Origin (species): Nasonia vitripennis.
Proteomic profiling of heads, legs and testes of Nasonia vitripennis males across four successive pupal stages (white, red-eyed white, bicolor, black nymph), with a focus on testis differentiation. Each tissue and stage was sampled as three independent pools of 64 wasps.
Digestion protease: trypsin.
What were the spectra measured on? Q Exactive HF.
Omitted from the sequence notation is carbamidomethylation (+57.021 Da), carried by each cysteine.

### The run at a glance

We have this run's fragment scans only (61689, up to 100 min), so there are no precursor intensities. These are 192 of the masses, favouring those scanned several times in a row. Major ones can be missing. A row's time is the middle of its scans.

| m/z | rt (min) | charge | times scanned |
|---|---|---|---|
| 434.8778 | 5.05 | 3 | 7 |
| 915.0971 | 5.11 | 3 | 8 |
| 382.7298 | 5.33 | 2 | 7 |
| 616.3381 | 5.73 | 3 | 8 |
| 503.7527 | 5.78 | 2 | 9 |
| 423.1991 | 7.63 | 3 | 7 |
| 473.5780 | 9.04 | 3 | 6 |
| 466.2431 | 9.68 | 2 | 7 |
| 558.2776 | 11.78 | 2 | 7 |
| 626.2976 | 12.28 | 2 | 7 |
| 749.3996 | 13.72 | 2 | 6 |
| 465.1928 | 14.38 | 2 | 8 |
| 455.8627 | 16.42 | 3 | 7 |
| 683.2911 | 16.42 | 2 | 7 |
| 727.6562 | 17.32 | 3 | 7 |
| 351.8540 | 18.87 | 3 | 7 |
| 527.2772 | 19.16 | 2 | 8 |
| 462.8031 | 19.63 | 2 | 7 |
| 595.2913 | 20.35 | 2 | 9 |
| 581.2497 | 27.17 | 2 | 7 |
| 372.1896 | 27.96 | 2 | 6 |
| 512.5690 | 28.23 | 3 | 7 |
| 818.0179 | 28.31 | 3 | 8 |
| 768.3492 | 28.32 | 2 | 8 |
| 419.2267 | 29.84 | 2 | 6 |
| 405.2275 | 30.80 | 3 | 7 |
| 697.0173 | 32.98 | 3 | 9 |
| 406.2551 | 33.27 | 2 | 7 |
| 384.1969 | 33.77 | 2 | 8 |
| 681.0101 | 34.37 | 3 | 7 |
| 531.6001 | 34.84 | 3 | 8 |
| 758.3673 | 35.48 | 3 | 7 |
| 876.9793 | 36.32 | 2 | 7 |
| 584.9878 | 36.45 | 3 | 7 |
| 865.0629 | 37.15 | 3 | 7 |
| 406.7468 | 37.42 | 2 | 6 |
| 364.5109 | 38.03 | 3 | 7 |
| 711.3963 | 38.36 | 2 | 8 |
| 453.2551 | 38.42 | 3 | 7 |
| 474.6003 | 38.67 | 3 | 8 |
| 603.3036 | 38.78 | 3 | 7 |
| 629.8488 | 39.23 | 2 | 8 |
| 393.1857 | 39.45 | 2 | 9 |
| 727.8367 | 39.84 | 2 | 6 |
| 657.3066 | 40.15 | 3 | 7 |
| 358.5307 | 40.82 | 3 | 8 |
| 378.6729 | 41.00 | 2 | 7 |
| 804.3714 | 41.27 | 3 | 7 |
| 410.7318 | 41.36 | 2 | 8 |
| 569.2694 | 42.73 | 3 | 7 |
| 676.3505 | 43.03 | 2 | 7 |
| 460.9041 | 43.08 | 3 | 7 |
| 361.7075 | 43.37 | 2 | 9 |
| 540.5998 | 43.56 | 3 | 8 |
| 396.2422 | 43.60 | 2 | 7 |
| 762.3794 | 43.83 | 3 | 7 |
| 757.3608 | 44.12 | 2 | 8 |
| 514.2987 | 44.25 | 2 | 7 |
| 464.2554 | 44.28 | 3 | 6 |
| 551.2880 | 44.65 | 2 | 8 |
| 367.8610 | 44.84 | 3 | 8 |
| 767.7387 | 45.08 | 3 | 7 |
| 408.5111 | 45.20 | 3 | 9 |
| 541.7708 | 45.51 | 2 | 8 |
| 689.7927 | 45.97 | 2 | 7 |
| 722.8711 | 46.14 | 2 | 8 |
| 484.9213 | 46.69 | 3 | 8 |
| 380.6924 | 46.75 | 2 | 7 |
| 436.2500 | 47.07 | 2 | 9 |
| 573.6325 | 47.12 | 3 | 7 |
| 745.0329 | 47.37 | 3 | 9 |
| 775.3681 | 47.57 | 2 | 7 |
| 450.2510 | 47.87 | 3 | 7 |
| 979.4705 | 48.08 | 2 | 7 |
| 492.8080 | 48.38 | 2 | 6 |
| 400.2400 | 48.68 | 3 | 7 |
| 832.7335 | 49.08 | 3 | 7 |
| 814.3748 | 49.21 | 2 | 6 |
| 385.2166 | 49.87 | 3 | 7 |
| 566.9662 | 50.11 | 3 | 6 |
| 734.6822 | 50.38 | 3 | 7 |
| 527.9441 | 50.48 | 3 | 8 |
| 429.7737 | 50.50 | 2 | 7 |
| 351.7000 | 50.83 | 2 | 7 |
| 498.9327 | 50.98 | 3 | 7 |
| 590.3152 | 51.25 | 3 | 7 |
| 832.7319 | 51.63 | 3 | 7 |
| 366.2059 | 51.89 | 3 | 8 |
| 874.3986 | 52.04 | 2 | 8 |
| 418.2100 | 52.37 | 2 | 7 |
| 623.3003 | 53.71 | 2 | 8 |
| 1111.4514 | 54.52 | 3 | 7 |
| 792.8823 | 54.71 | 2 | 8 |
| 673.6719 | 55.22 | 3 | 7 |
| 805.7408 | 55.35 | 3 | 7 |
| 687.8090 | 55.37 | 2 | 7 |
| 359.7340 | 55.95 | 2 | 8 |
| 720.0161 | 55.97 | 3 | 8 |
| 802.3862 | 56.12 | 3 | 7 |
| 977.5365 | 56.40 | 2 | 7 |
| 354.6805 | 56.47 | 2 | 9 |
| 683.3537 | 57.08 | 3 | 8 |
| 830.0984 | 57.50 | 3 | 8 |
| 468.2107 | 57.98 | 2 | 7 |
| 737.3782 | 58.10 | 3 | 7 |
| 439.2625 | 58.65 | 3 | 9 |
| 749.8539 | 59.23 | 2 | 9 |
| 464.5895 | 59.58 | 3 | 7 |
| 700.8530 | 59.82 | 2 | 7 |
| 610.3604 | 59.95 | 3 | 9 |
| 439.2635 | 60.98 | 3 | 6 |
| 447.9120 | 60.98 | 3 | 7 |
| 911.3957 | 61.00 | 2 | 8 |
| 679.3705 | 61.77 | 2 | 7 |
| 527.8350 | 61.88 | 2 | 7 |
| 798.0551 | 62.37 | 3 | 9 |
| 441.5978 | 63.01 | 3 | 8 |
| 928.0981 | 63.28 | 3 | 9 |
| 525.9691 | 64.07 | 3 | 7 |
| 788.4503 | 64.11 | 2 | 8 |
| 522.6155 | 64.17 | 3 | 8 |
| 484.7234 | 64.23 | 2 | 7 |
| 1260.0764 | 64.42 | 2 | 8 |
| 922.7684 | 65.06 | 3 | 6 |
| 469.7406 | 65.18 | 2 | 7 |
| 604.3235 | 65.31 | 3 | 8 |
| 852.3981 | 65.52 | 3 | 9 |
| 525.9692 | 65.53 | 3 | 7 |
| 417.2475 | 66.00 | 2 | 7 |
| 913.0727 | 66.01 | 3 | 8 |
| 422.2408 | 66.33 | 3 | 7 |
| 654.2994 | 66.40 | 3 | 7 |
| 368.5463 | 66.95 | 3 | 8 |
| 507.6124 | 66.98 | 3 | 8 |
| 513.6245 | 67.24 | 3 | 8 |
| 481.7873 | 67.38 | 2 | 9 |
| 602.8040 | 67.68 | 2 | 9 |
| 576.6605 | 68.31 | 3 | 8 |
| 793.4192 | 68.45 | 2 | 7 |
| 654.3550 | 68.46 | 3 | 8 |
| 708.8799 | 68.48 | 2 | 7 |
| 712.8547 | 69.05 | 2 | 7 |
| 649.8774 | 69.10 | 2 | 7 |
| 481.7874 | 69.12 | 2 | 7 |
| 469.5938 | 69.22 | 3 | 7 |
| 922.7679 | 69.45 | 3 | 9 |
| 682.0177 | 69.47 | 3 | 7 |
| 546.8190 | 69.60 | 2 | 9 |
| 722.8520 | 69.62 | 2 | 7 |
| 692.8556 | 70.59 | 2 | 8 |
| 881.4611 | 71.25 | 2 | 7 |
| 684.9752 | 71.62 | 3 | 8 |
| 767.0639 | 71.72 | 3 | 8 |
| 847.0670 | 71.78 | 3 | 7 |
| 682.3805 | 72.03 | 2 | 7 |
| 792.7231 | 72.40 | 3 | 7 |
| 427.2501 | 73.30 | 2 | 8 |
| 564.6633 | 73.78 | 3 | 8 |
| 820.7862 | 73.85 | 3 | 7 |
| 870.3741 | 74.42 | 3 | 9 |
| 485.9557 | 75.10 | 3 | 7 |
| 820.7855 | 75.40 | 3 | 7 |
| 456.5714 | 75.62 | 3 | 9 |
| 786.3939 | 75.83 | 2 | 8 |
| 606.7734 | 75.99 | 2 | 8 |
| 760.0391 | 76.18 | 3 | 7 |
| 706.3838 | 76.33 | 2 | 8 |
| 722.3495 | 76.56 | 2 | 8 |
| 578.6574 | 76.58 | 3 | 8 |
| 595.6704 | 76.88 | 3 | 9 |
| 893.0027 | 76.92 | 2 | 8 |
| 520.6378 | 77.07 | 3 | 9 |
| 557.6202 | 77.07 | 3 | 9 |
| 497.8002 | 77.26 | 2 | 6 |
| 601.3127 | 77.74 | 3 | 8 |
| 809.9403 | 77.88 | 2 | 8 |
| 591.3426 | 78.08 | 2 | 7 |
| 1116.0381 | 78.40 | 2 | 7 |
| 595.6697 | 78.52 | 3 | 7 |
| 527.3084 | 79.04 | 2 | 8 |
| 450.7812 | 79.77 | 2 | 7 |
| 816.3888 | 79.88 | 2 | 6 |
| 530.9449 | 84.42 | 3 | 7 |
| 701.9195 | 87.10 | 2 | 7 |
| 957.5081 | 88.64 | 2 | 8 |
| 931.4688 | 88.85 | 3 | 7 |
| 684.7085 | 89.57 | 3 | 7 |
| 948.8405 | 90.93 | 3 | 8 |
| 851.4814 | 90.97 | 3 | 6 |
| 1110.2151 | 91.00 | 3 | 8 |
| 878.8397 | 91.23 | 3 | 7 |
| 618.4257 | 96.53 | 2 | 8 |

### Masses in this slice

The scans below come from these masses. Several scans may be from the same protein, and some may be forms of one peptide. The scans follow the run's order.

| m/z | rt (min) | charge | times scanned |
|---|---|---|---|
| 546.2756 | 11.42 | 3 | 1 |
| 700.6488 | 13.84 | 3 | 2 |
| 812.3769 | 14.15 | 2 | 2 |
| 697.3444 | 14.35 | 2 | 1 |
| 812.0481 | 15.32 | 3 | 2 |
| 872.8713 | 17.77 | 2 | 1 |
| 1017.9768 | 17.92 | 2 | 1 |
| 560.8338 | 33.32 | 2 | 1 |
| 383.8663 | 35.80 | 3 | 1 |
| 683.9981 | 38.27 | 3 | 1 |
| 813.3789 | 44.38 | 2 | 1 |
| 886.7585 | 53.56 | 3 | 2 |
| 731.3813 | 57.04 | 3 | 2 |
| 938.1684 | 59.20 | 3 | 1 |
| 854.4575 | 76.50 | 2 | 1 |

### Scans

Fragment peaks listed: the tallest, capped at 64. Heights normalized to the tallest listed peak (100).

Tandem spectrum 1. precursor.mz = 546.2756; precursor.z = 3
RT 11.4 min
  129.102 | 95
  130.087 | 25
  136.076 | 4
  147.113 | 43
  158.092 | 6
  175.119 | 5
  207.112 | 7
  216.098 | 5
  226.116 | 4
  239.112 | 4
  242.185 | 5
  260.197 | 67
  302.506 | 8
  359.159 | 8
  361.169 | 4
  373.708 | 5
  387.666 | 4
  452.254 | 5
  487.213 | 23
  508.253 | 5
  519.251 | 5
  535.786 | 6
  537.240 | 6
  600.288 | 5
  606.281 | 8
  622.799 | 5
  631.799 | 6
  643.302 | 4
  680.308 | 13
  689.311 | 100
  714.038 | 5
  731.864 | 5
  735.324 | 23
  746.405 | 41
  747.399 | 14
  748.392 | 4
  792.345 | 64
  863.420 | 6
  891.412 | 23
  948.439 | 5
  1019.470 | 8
Best match: SRTSSSEGVGAKDDIK (near certain)
Protein: BAT2 N-terminal domain-containing protein (A0A7M7IQ60)
Fragment ions: y1-H2O (129.102); y1-NH3 (130.087); y1 (147.113); y2-H2O (242.185); y2 (260.197); b7-H2O^2 (359.159); y7^2 (373.708); b8-H2O^2 (387.666); b5 (519.251); b6 (606.281); b13-H2O^2 (622.799); b13^2 (631.799); b14-H2O^2 (680.308); b14^2 (689.311); b7 (735.324); y7 (746.405); b8 (792.345); a9 (863.420); b9 (891.412); b10 (948.439); b11 (1019.470)

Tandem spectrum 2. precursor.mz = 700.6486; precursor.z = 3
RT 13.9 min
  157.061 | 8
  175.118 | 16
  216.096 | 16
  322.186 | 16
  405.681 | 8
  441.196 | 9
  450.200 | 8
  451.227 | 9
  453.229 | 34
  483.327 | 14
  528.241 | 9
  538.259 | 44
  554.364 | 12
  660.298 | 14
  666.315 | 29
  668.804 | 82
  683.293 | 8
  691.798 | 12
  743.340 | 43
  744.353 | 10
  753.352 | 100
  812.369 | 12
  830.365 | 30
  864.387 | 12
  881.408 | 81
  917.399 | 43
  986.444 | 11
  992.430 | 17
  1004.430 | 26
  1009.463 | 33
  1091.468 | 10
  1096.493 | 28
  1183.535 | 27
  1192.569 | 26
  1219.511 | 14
Best match: AAGRGDSQSSSSQQSQSEFR (near certain)
Protein: BAT2 N-terminal domain-containing protein (A0A7M7IQ60)
Fragment ions: y1 (175.118); int SQ (216.096); y2 (322.186); b10-H2O^2 (450.200); y3 (451.227); b6 (528.241); y4 (538.259); y5 (666.315); b8 (743.340); y6 (753.352); b9-H2O (812.369); b9 (830.365); y7-NH3 (864.387); y7 (881.408); b10 (917.399); y8-NH3 (992.430); b11 (1004.430); y8 (1009.463); b12 (1091.468); y9 (1096.493); y10 (1183.535); b13 (1219.511)

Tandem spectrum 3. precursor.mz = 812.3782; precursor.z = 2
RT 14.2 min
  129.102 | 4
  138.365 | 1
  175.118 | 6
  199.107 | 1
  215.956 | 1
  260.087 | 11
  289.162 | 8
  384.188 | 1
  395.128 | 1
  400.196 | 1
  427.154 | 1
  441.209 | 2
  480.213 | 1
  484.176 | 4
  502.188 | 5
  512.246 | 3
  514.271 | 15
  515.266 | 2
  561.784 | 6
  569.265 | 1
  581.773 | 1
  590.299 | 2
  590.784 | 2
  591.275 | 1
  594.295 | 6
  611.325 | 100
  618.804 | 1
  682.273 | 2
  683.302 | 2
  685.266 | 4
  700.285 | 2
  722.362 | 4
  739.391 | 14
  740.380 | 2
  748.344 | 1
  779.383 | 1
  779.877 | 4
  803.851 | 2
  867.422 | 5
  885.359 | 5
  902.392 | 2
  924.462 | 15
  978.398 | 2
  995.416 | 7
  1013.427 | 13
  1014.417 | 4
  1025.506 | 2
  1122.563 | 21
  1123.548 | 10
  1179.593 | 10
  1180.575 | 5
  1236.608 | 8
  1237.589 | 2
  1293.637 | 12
Best match: SGDAGGGPTGQQPPQNR (near certain)
Protein: BAT2 N-terminal domain-containing protein (A0A7M7IQ60)
Fragment ions: y1 (175.118); int PT (199.107); b3 (260.087); y2 (289.162); int PTGQ (384.188); y3-NH3 (400.196); b6-H2O (427.154); b7-H2O (484.176); b7 (502.188); int PTGQQ (512.246); y4 (514.271); y10^2 (561.784); y11-NH3^2 (581.773); y11^2 (590.299); y5-NH3 (594.295); y5 (611.325); y12^2 (618.804); b9-H2O (682.273); b9 (700.285); y6-NH3 (722.362); y6 (739.391); precursor-NH3^2 (803.851); b11 (885.359); y8 (924.462); b12-H2O (995.416); b12 (1013.427); y9 (1025.506); y10 (1122.563); y11 (1179.593); y12 (1236.608); y13 (1293.637)

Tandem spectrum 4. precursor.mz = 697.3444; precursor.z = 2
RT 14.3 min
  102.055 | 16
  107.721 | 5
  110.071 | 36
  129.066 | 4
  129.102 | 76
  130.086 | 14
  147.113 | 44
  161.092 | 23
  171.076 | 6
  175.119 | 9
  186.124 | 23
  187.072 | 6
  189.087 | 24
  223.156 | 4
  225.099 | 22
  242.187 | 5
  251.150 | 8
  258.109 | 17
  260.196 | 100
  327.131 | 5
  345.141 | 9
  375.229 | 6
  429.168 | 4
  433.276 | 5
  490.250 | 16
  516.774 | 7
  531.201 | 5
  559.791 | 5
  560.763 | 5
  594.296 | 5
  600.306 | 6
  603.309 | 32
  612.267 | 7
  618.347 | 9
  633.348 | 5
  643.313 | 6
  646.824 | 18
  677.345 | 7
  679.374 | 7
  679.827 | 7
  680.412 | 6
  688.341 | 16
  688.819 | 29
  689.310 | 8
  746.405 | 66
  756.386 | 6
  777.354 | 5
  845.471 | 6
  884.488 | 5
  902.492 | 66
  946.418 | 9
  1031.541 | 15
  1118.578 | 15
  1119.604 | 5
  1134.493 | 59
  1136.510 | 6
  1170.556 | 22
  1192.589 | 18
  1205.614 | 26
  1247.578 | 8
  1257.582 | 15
Compared with scan 1, this peptide measures about 243.13 Da lighter. Shared peaks include that scan's y1, y2 and y7.
Best match: TSSSEGVGAKDDIK (near certain)
Protein: BAT2 N-terminal domain-containing protein (A0A7M7IQ60)
Fragment ions: imm E (102.055); int GA (129.066); y1-H2O (129.102); y1-NH3 (130.086); y1 (147.113); a2 (161.092); b2-H2O (171.076); int EG (187.072); b2 (189.087); y2-H2O (242.187); b3-H2O (258.109); y2 (260.196); b4-H2O (345.141); y3 (375.229); y4 (490.250); b6-H2O (531.201); y11^2 (559.791); y12-H2O^2 (594.296); y12^2 (603.309); y5 (618.347); y13^2 (646.824); precursor-H2O^2 (688.341); precursor-NH3^2 (688.819); y7 (746.405); y8 (845.471); y9-H2O (884.488); y9 (902.492); y10 (1031.541); y11 (1118.578); b12 (1134.493); y12 (1205.614); b13 (1247.578)

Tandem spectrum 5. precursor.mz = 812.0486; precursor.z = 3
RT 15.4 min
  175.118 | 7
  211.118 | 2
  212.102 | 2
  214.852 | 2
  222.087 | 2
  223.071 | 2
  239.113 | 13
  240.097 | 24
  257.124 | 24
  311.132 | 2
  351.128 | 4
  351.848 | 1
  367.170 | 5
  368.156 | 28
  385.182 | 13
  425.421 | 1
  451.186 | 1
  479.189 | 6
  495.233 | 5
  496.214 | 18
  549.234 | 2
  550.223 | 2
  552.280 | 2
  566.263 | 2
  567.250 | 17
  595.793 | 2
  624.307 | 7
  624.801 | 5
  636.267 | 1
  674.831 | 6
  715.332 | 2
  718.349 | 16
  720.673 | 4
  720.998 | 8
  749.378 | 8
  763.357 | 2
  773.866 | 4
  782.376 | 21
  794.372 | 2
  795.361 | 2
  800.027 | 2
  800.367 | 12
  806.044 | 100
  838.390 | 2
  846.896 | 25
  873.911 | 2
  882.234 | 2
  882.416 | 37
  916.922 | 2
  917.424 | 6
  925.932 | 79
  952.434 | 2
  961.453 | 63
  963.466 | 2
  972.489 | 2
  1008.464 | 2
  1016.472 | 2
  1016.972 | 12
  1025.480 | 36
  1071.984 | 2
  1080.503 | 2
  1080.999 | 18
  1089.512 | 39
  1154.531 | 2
Best match: QQQQASAEQSTGSGGGTGSIRNER (near certain)
Protein: BAT2 N-terminal domain-containing protein (A0A7M7IQ60)
Fragment ions: y1 (175.118); b2-H2O (239.113); b2-NH3 (240.097); b2 (257.124); b3-H2O (367.170); b3-NH3 (368.156); b3 (385.182); b4-H2O (495.233); b4-NH3 (496.214); y11^2 (552.280); b5-H2O (566.263); b5-NH3 (567.250); y12^2 (595.793); y13^2 (624.307); y14^2 (674.831); y15^2 (718.349); y16-NH3^2 (773.866); y16^2 (782.376); precursor-H2O^3 (806.044); y17-NH3^2 (838.390); y17^2 (846.896); y18^2 (882.416); y19-H2O^2 (916.922); y19-NH3^2 (917.424); y19^2 (925.932); y20^2 (961.453); y9-NH3 (972.489); y21-H2O^2 (1016.472); y21-NH3^2 (1016.972); y21^2 (1025.480); y22-H2O^2 (1080.503); y22-NH3^2 (1080.999); y22^2 (1089.512)

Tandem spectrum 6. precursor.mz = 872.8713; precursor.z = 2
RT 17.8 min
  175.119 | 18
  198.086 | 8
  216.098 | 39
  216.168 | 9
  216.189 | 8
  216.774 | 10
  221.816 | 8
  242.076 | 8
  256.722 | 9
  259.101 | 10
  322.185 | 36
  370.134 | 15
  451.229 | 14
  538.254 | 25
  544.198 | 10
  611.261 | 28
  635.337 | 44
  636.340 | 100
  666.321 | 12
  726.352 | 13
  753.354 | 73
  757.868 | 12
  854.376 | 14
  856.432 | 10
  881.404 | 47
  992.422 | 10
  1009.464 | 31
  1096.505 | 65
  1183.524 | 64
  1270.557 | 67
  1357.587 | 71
Compared with scan 2, the neutral mass is about 355.20 Da lighter. Shared peaks include scan 2's y3, y4, y5, y6, y7, y8, y9 and y10.
Best match: GDSQSSSSQQSQSEFR (near certain)
Protein: BAT2 N-terminal domain-containing protein (A0A7M7IQ60)
Fragment ions: y1 (175.119); int SQ-H2O (198.086); int SQ (216.098); b3-H2O (242.076); y2 (322.185); b4-H2O (370.134); y3 (451.229); y4 (538.254); b6-H2O (544.198); y5 (666.321); y6 (753.354); y7 (881.404); y8-NH3 (992.422); y8 (1009.464); y9 (1096.505); y10 (1183.524); y11 (1270.557); y12 (1357.587)

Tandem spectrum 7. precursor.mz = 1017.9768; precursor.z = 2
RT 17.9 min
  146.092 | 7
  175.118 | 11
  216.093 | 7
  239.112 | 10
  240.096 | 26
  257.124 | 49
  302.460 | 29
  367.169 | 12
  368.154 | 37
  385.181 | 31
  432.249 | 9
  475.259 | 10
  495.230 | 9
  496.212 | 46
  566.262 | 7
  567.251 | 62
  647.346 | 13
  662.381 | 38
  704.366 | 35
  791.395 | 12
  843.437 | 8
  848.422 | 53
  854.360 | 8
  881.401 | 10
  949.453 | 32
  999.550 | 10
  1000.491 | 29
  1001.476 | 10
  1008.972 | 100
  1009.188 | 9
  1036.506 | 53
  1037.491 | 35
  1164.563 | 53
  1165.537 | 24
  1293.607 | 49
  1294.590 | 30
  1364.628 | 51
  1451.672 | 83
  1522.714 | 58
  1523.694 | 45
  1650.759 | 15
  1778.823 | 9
Relative to scan 5, this peptide measures about 399.18 Da lighter. The peaks in common include that scan's b2, b3 and y1.
Best match: QQQQASAEQSTGSGGGTGSIR (near certain)
Protein: BAT2 N-terminal domain-containing protein (A0A7M7IQ60)
Fragment ions: y1 (175.118); b2-H2O (239.112); b2-NH3 (240.096); b2 (257.124); b3-H2O (367.169); b3-NH3 (368.154); b3 (385.181); y4 (432.249); b4-H2O (495.230); b4-NH3 (496.212); b5-H2O (566.262); b5-NH3 (567.251); y7 (647.346); y8 (704.366); y9 (791.395); y10 (848.422); b8-NH3 (854.360); y19-NH3^2 (881.401); y11 (949.453); precursor-H2O^2 (1008.972); y12 (1036.506); y13 (1164.563); y14 (1293.607); y15 (1364.628); y16 (1451.672); y17 (1522.714); y18 (1650.759); y19 (1778.823)

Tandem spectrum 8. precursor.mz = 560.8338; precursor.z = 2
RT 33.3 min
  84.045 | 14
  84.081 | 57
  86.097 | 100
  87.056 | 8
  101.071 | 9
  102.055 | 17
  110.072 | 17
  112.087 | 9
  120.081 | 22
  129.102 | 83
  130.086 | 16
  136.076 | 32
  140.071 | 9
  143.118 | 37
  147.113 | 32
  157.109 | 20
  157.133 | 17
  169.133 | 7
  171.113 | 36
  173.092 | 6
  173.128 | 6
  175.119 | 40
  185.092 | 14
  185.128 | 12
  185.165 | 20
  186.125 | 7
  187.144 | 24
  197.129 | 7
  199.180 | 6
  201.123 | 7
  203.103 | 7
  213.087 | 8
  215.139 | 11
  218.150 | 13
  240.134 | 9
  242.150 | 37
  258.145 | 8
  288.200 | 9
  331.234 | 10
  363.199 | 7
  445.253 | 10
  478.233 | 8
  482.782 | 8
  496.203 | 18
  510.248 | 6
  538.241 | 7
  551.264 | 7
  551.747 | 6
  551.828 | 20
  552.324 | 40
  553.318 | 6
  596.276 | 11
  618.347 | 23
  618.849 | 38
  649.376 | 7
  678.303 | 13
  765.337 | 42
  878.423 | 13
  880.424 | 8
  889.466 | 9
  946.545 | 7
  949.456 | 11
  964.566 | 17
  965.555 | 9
Best match: RPPANLPSLR (very likely)
Protein: BAT2 N-terminal domain-containing protein (A0A7M7IQ60)
Fragment ions: imm L/I (86.097); imm N (87.056); imm R-NH3 (112.087); y1-H2O (157.109); y1 (175.119); y2 (288.200); y9^2 (482.782); precursor-H2O^2 (551.828); precursor-NH3^2 (552.324); b6 (649.376); b9 (946.545)

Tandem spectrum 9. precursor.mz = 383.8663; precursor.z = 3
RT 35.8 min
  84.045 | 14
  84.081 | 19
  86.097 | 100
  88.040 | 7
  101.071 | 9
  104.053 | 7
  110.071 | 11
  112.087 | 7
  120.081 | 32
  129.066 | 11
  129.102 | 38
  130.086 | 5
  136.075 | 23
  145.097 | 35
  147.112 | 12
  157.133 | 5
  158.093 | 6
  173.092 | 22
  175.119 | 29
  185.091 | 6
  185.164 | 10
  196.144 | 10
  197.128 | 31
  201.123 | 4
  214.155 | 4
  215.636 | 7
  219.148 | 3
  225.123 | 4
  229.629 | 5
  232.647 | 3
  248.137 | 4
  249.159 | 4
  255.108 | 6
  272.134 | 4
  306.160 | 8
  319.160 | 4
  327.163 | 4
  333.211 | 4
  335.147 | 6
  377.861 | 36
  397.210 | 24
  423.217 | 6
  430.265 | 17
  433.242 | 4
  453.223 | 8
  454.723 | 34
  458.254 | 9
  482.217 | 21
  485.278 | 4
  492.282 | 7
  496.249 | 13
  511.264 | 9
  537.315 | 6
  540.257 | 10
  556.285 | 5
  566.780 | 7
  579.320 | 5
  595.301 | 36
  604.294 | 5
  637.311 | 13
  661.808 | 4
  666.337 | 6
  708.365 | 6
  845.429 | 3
Best match: QIDRPSFMR (near certain)
Protein: BAT2 N-terminal domain-containing protein (A0A7M7IQ60)
Fragment ions: imm Q-NH3 (84.045); imm L/I (86.097); imm D (88.040); a1 (101.071); imm M (104.053); imm R-NH3 (112.087); imm F (120.081); y1-NH3 (158.093); y1 (175.119); int PS (185.091); a2 (214.155); b2-NH3 (225.123); b4-H2O^2 (248.137); int DR (272.134); y2 (306.160); y5^2 (319.160); precursor-H2O^3 (377.861); y6^2 (397.210); y3 (453.223); y7^2 (454.723); b4-NH3 (496.249); y8^2 (511.264); y4 (540.257); y5 (637.311)

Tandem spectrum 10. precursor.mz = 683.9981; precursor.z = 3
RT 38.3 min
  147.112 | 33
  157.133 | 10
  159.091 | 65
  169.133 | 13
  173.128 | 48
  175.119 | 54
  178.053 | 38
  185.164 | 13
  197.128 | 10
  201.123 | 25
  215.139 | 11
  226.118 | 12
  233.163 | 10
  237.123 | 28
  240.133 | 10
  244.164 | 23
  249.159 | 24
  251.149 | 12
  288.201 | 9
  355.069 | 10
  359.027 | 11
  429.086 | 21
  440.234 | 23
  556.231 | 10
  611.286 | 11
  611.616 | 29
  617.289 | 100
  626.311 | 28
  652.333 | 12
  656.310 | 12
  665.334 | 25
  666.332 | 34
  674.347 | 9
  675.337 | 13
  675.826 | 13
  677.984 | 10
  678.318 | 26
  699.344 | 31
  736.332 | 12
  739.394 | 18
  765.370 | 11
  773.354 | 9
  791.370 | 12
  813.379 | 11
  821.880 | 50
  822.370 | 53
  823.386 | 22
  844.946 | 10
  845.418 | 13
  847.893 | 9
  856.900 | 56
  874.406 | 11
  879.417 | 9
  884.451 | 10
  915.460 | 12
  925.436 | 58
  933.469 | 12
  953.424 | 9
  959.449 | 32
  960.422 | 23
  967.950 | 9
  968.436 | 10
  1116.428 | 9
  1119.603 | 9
Best match: TVHSVRDEEEELWHQR (near certain)
Protein: BAT2 N-terminal domain-containing protein (A0A7M7IQ60)
Fragment ions: imm W (159.091); a2 (173.128); y1 (175.119); b2 (201.123); y3 (440.234); y14^3 (617.289); y4 (626.311); precursor-H2O^3 (677.984); precursor-NH3^3 (678.318); y5 (739.394); y12^2 (813.379); y13-H2O^2 (847.893); y13^2 (856.900); b14^2 (874.406); y14^2 (925.436)

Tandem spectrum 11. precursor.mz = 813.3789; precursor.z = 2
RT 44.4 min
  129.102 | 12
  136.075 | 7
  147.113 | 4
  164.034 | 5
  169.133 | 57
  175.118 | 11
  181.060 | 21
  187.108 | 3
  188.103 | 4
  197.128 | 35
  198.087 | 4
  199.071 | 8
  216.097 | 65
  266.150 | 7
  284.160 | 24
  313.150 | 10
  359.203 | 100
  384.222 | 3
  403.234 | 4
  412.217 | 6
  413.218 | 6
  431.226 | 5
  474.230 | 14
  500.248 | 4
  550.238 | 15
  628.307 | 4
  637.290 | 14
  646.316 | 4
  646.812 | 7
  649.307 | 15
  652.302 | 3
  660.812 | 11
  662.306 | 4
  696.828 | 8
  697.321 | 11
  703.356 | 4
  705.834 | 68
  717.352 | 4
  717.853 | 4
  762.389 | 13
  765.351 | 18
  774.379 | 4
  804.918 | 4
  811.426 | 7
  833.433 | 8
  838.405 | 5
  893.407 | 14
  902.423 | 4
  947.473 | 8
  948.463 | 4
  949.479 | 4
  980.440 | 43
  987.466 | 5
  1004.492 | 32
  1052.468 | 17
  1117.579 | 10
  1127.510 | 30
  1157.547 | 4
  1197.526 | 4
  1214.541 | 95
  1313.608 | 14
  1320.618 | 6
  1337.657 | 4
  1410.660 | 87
Best match: SQPVSFSQQYDPSR (near certain)
Protein: BAT2 N-terminal domain-containing protein (A0A7M7IQ60)
Fragment ions: imm Y (136.075); int PV-CO (169.133); y1 (175.118); int VS (187.108); a2 (188.103); int PV (197.128); b2-H2O (198.087); b2-NH3 (199.071); b2 (216.097); int PVS-H2O (266.150); int PVS (284.160); b3 (313.150); y3 (359.203); a4 (384.222); b4 (412.217); int PVSF (431.226); y4 (474.230); b6-H2O (628.307); y5 (637.290); b6 (646.316); y12-H2O^2 (696.828); y12-NH3^2 (697.321); y12^2 (705.834); y6 (765.351); y7 (893.407); y8 (980.440); y9 (1127.510); y10 (1214.541); y11 (1313.608); y12 (1410.660)

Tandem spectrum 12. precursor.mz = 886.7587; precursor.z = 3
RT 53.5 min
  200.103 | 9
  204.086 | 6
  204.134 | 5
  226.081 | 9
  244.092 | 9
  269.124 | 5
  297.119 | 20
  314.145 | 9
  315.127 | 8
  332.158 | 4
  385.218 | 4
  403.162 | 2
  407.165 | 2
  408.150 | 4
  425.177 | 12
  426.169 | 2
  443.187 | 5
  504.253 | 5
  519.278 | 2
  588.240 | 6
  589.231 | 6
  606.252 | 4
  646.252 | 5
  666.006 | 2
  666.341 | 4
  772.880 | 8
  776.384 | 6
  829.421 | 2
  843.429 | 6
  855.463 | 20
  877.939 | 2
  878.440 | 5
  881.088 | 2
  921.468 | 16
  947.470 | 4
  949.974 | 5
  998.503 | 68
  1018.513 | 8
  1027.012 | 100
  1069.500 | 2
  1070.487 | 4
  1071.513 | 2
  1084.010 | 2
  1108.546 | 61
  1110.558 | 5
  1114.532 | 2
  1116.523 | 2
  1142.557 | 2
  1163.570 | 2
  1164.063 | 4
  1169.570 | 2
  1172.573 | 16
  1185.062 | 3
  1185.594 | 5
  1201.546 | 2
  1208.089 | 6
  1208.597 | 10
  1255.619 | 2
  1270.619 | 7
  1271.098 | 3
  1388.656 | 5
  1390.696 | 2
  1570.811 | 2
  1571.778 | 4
Best match: ENAQYGPGPSLRPQSEGSWIQGGSR (near certain)
Protein: BAT2 N-terminal domain-containing protein (A0A7M7IQ60)
Fragment ions: int AQ (200.103); b2-H2O (226.081); b2 (244.092); b3-H2O (297.119); int NAQ (314.145); b3 (315.127); b4-H2O (425.177); b4 (443.187); y5 (504.253); b5-H2O (588.240); b5-NH3 (589.231); b5 (606.252); b6-NH3 (646.252); y14^2 (772.880); y15^2 (829.421); precursor-NH3^3 (881.088); y17^2 (921.468); y9 (947.470); y18^2 (949.974); y19^2 (998.503); y20^2 (1027.012); b20-NH3^2 (1069.500); y21^2 (1108.546); y22-H2O^2 (1163.570); y22-NH3^2 (1164.063); y22^2 (1172.573); y23^2 (1208.089); y23^2 isotope (1208.597); b12 (1270.619); y13 (1388.656)

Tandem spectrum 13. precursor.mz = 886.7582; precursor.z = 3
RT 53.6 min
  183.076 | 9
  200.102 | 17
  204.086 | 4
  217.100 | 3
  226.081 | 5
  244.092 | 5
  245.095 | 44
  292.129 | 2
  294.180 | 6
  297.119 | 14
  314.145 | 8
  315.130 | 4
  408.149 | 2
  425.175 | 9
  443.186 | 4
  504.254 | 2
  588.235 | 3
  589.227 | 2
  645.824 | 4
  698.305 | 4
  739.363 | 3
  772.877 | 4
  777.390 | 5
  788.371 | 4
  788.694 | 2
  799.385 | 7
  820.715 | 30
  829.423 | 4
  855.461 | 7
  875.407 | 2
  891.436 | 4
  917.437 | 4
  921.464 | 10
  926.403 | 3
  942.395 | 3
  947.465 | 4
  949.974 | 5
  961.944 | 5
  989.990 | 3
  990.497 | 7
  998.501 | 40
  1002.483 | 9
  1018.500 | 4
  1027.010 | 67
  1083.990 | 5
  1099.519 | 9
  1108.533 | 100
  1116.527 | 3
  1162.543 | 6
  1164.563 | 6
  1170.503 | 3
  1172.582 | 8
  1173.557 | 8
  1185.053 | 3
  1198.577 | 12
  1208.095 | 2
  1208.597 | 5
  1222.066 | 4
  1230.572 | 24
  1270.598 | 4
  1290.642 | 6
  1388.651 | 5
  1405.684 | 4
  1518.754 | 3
Same precursor as scan 12 and at about the same time. Recurring here: that scan's y15^2, y17^2, y18^2, y19^2, y20^2, y21^2, y22^2 and y23^2.
Best match: ENAQYGPGPSLRPQSEGSWIQGGSR (near certain)
Protein: BAT2 N-terminal domain-containing protein (A0A7M7IQ60)
Fragment ions: b2-H2O (226.081); b2 (244.092); int QY (292.129); b3-H2O (297.119); int NAQ (314.145); b3 (315.130); b4-H2O (425.175); b4 (443.186); y5 (504.254); b5-H2O (588.235); b5-NH3 (589.227); b14-H2O^2 (739.363); y14^2 (772.877); y15^2 (829.423); y17^2 (921.464); y9 (947.465); y18^2 (949.974); y19-NH3^2 (989.990); y19^2 (998.501); y20-NH3^2 (1018.500); y20^2 (1027.010); y21^2 (1108.533); y22^2 (1172.582); y23^2 (1208.095); y23^2 isotope (1208.597); b12 (1270.598); y13 (1388.651)
Likely co-fragmented peptide: AQPM(ox)PDGLAEDIDKGDVNPRDDFK [z=3] - b2 (200.102); y2 (294.180); y6 (777.390); y8 (990.497); y10 (1162.543); y11 (1290.642); y13 (1518.754)

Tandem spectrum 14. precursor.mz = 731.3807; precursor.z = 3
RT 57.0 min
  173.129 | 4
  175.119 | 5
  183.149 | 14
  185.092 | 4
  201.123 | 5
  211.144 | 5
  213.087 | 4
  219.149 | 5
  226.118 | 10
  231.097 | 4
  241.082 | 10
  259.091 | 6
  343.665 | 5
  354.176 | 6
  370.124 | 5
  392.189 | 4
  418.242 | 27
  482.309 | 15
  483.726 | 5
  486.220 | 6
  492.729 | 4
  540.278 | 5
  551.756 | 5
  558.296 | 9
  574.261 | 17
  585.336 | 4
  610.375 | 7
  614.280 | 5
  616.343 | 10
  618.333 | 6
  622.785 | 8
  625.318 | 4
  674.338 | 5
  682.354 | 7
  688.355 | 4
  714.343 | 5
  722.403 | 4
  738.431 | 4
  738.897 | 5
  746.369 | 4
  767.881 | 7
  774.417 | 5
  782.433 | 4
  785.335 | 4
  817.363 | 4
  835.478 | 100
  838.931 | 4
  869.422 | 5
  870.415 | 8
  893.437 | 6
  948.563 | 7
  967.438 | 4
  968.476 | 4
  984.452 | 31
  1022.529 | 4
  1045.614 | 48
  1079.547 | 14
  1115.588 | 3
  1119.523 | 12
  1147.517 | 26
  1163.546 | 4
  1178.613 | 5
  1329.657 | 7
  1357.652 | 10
Best match: DYRGPPPSNYPIPQQPPLR (near certain)
Protein: BAT2 N-terminal domain-containing protein (A0A7M7IQ60)
Fragment ions: y1 (175.119); int PI-CO (183.149); int PS (185.092); int PI (211.144); int PQ (226.118); b6^2 (343.665); int PQQ (354.176); b7^2 (392.189); y7^2 (418.242); y4 (482.309); b9-H2O^2 (483.726); b9^2 (492.729); b10^2 (574.261); b11-NH3^2 (614.280); b11^2 (622.785); y6 (738.431); y7 (835.478); b8 (870.415); y8 (948.563); b9 (984.452); y9 (1045.614); a10 (1119.523); b10 (1147.517); a12 (1329.657); b12 (1357.652)

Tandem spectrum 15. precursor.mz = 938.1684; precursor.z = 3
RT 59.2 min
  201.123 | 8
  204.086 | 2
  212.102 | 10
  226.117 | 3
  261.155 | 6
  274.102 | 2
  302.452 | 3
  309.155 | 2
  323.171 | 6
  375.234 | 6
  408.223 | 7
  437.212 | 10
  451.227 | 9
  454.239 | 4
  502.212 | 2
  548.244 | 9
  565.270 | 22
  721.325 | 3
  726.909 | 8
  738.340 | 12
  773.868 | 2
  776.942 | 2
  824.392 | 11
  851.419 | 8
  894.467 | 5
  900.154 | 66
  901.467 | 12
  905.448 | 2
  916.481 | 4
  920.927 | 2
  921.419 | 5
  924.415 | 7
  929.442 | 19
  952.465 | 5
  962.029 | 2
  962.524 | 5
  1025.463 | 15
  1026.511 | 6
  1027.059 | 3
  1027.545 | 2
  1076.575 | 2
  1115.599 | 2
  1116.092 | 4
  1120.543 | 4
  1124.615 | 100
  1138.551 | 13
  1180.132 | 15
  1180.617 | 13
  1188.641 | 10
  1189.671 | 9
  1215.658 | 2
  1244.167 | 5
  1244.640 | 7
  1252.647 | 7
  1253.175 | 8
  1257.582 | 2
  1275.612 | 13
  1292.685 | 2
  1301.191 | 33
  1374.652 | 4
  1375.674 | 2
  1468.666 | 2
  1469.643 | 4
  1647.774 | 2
Best match: GGPPQQPVEEEIVPRPIIKEEDLSR (very likely)
Protein: BAT2 N-terminal domain-containing protein (A0A7M7IQ60)
Fragment ions: int LS (201.123); b3 (212.102); int PQ (226.117); b4 (309.155); int PPQ (323.171); y3 (375.234); b5 (437.212); int PPQQ (451.227); b6-NH3 (548.244); b6 (565.270); y12^2 (726.909); y23^3 (900.154); y16^2 (962.029); y16^2 isotope (962.524); y19-H2O^2 (1115.599); y19-NH3^2 (1116.092); y19^2 (1124.615); y20-NH3^2 (1180.132); y20^2 (1188.641); y22-NH3^2 (1292.685); y22^2 (1301.191)
Likely co-fragmented peptide: EVTGDVHLTWNSEFNK [z=2] - y2 (261.155); y3 (408.223); b5 (502.212); b7 (738.340); b8 (851.419); y7 (924.415); b9 (952.465); y8 (1025.463); b10 (1138.551); y10 (1275.612); b13 (1468.666); y14 (1647.774)

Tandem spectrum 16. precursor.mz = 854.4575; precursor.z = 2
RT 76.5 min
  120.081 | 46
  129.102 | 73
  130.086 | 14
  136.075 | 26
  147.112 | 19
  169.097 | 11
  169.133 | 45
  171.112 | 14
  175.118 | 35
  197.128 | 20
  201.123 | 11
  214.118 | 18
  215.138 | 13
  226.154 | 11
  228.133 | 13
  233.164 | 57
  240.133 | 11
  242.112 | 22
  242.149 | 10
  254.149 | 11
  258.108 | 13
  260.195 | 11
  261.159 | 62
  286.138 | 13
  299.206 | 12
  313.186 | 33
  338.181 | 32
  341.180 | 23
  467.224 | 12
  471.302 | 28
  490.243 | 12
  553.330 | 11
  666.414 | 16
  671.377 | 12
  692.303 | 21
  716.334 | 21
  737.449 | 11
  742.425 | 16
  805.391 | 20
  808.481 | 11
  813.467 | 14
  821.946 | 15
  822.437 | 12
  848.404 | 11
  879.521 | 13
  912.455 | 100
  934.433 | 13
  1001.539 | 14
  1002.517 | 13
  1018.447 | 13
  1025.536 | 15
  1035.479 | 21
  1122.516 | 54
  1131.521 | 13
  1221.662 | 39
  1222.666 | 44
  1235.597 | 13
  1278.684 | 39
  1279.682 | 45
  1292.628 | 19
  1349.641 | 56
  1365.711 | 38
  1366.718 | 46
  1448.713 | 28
Best match: SGPVSGPVIPVPEWER with an M+2 precursor (near certain)
Protein: BAT2 N-terminal domain-containing protein (A0A7M7IQ60)
Fragment ions: y1 (175.118); a3 (214.118); b3 (242.112); int GPV (254.149); a4 (313.186); b4 (341.180); b6-H2O (467.224); y3 (490.243); y5 (716.334); y7 (912.455); y8 (1025.536); y10 (1221.662); y10 isotope (1222.666); y11 (1278.684); y11 isotope (1279.682); y12 (1365.711); y12 isotope (1366.718)

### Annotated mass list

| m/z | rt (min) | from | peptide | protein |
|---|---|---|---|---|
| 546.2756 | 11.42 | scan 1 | SRTSSSEGVGAKDDIK | BAT2 N-terminal domain-containing protein (A0A7M7IQ60) |
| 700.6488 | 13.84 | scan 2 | AAGRGDSQSSSSQQSQSEFR | BAT2 N-terminal domain-containing protein (A0A7M7IQ60) |
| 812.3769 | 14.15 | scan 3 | SGDAGGGPTGQQPPQNR | BAT2 N-terminal domain-containing protein (A0A7M7IQ60) |
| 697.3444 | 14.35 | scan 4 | TSSSEGVGAKDDIK | BAT2 N-terminal domain-containing protein (A0A7M7IQ60) |
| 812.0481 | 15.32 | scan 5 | QQQQASAEQSTGSGGGTGSIRNER | BAT2 N-terminal domain-containing protein (A0A7M7IQ60) |
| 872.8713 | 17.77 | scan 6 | GDSQSSSSQQSQSEFR | BAT2 N-terminal domain-containing protein (A0A7M7IQ60) |
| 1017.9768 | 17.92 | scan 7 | QQQQASAEQSTGSGGGTGSIR | BAT2 N-terminal domain-containing protein (A0A7M7IQ60) |
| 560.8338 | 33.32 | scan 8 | RPPANLPSLR | BAT2 N-terminal domain-containing protein (A0A7M7IQ60) |
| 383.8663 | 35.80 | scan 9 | QIDRPSFMR | BAT2 N-terminal domain-containing protein (A0A7M7IQ60) |
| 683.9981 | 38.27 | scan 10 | TVHSVRDEEEELWHQR | BAT2 N-terminal domain-containing protein (A0A7M7IQ60) |
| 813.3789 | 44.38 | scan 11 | SQPVSFSQQYDPSR | BAT2 N-terminal domain-containing protein (A0A7M7IQ60) |
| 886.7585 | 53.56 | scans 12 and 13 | ENAQYGPGPSLRPQSEGSWIQGGSR | BAT2 N-terminal domain-containing protein (A0A7M7IQ60) |
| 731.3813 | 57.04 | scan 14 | DYRGPPPSNYPIPQQPPLR | BAT2 N-terminal domain-containing protein (A0A7M7IQ60) |
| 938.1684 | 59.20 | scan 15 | GGPPQQPVEEEIVPRPIIKEEDLSR | BAT2 N-terminal domain-containing protein (A0A7M7IQ60) |
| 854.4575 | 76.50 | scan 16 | SGPVSGPVIPVPEWER with an M+2 precursor | BAT2 N-terminal domain-containing protein (A0A7M7IQ60) |

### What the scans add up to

- Scans 1, 2, 3, 4, 5, 6, 7, 8, 9, 10, 11, 12, 13, 14, 15 and 16: 15 peptides of BAT2 N-terminal domain-containing protein (A0A7M7IQ60). These scans cover residues 61-70, 167-208, 342-366, 497-531, 599-614, 622-690 and 747-760 of its 2867 residues.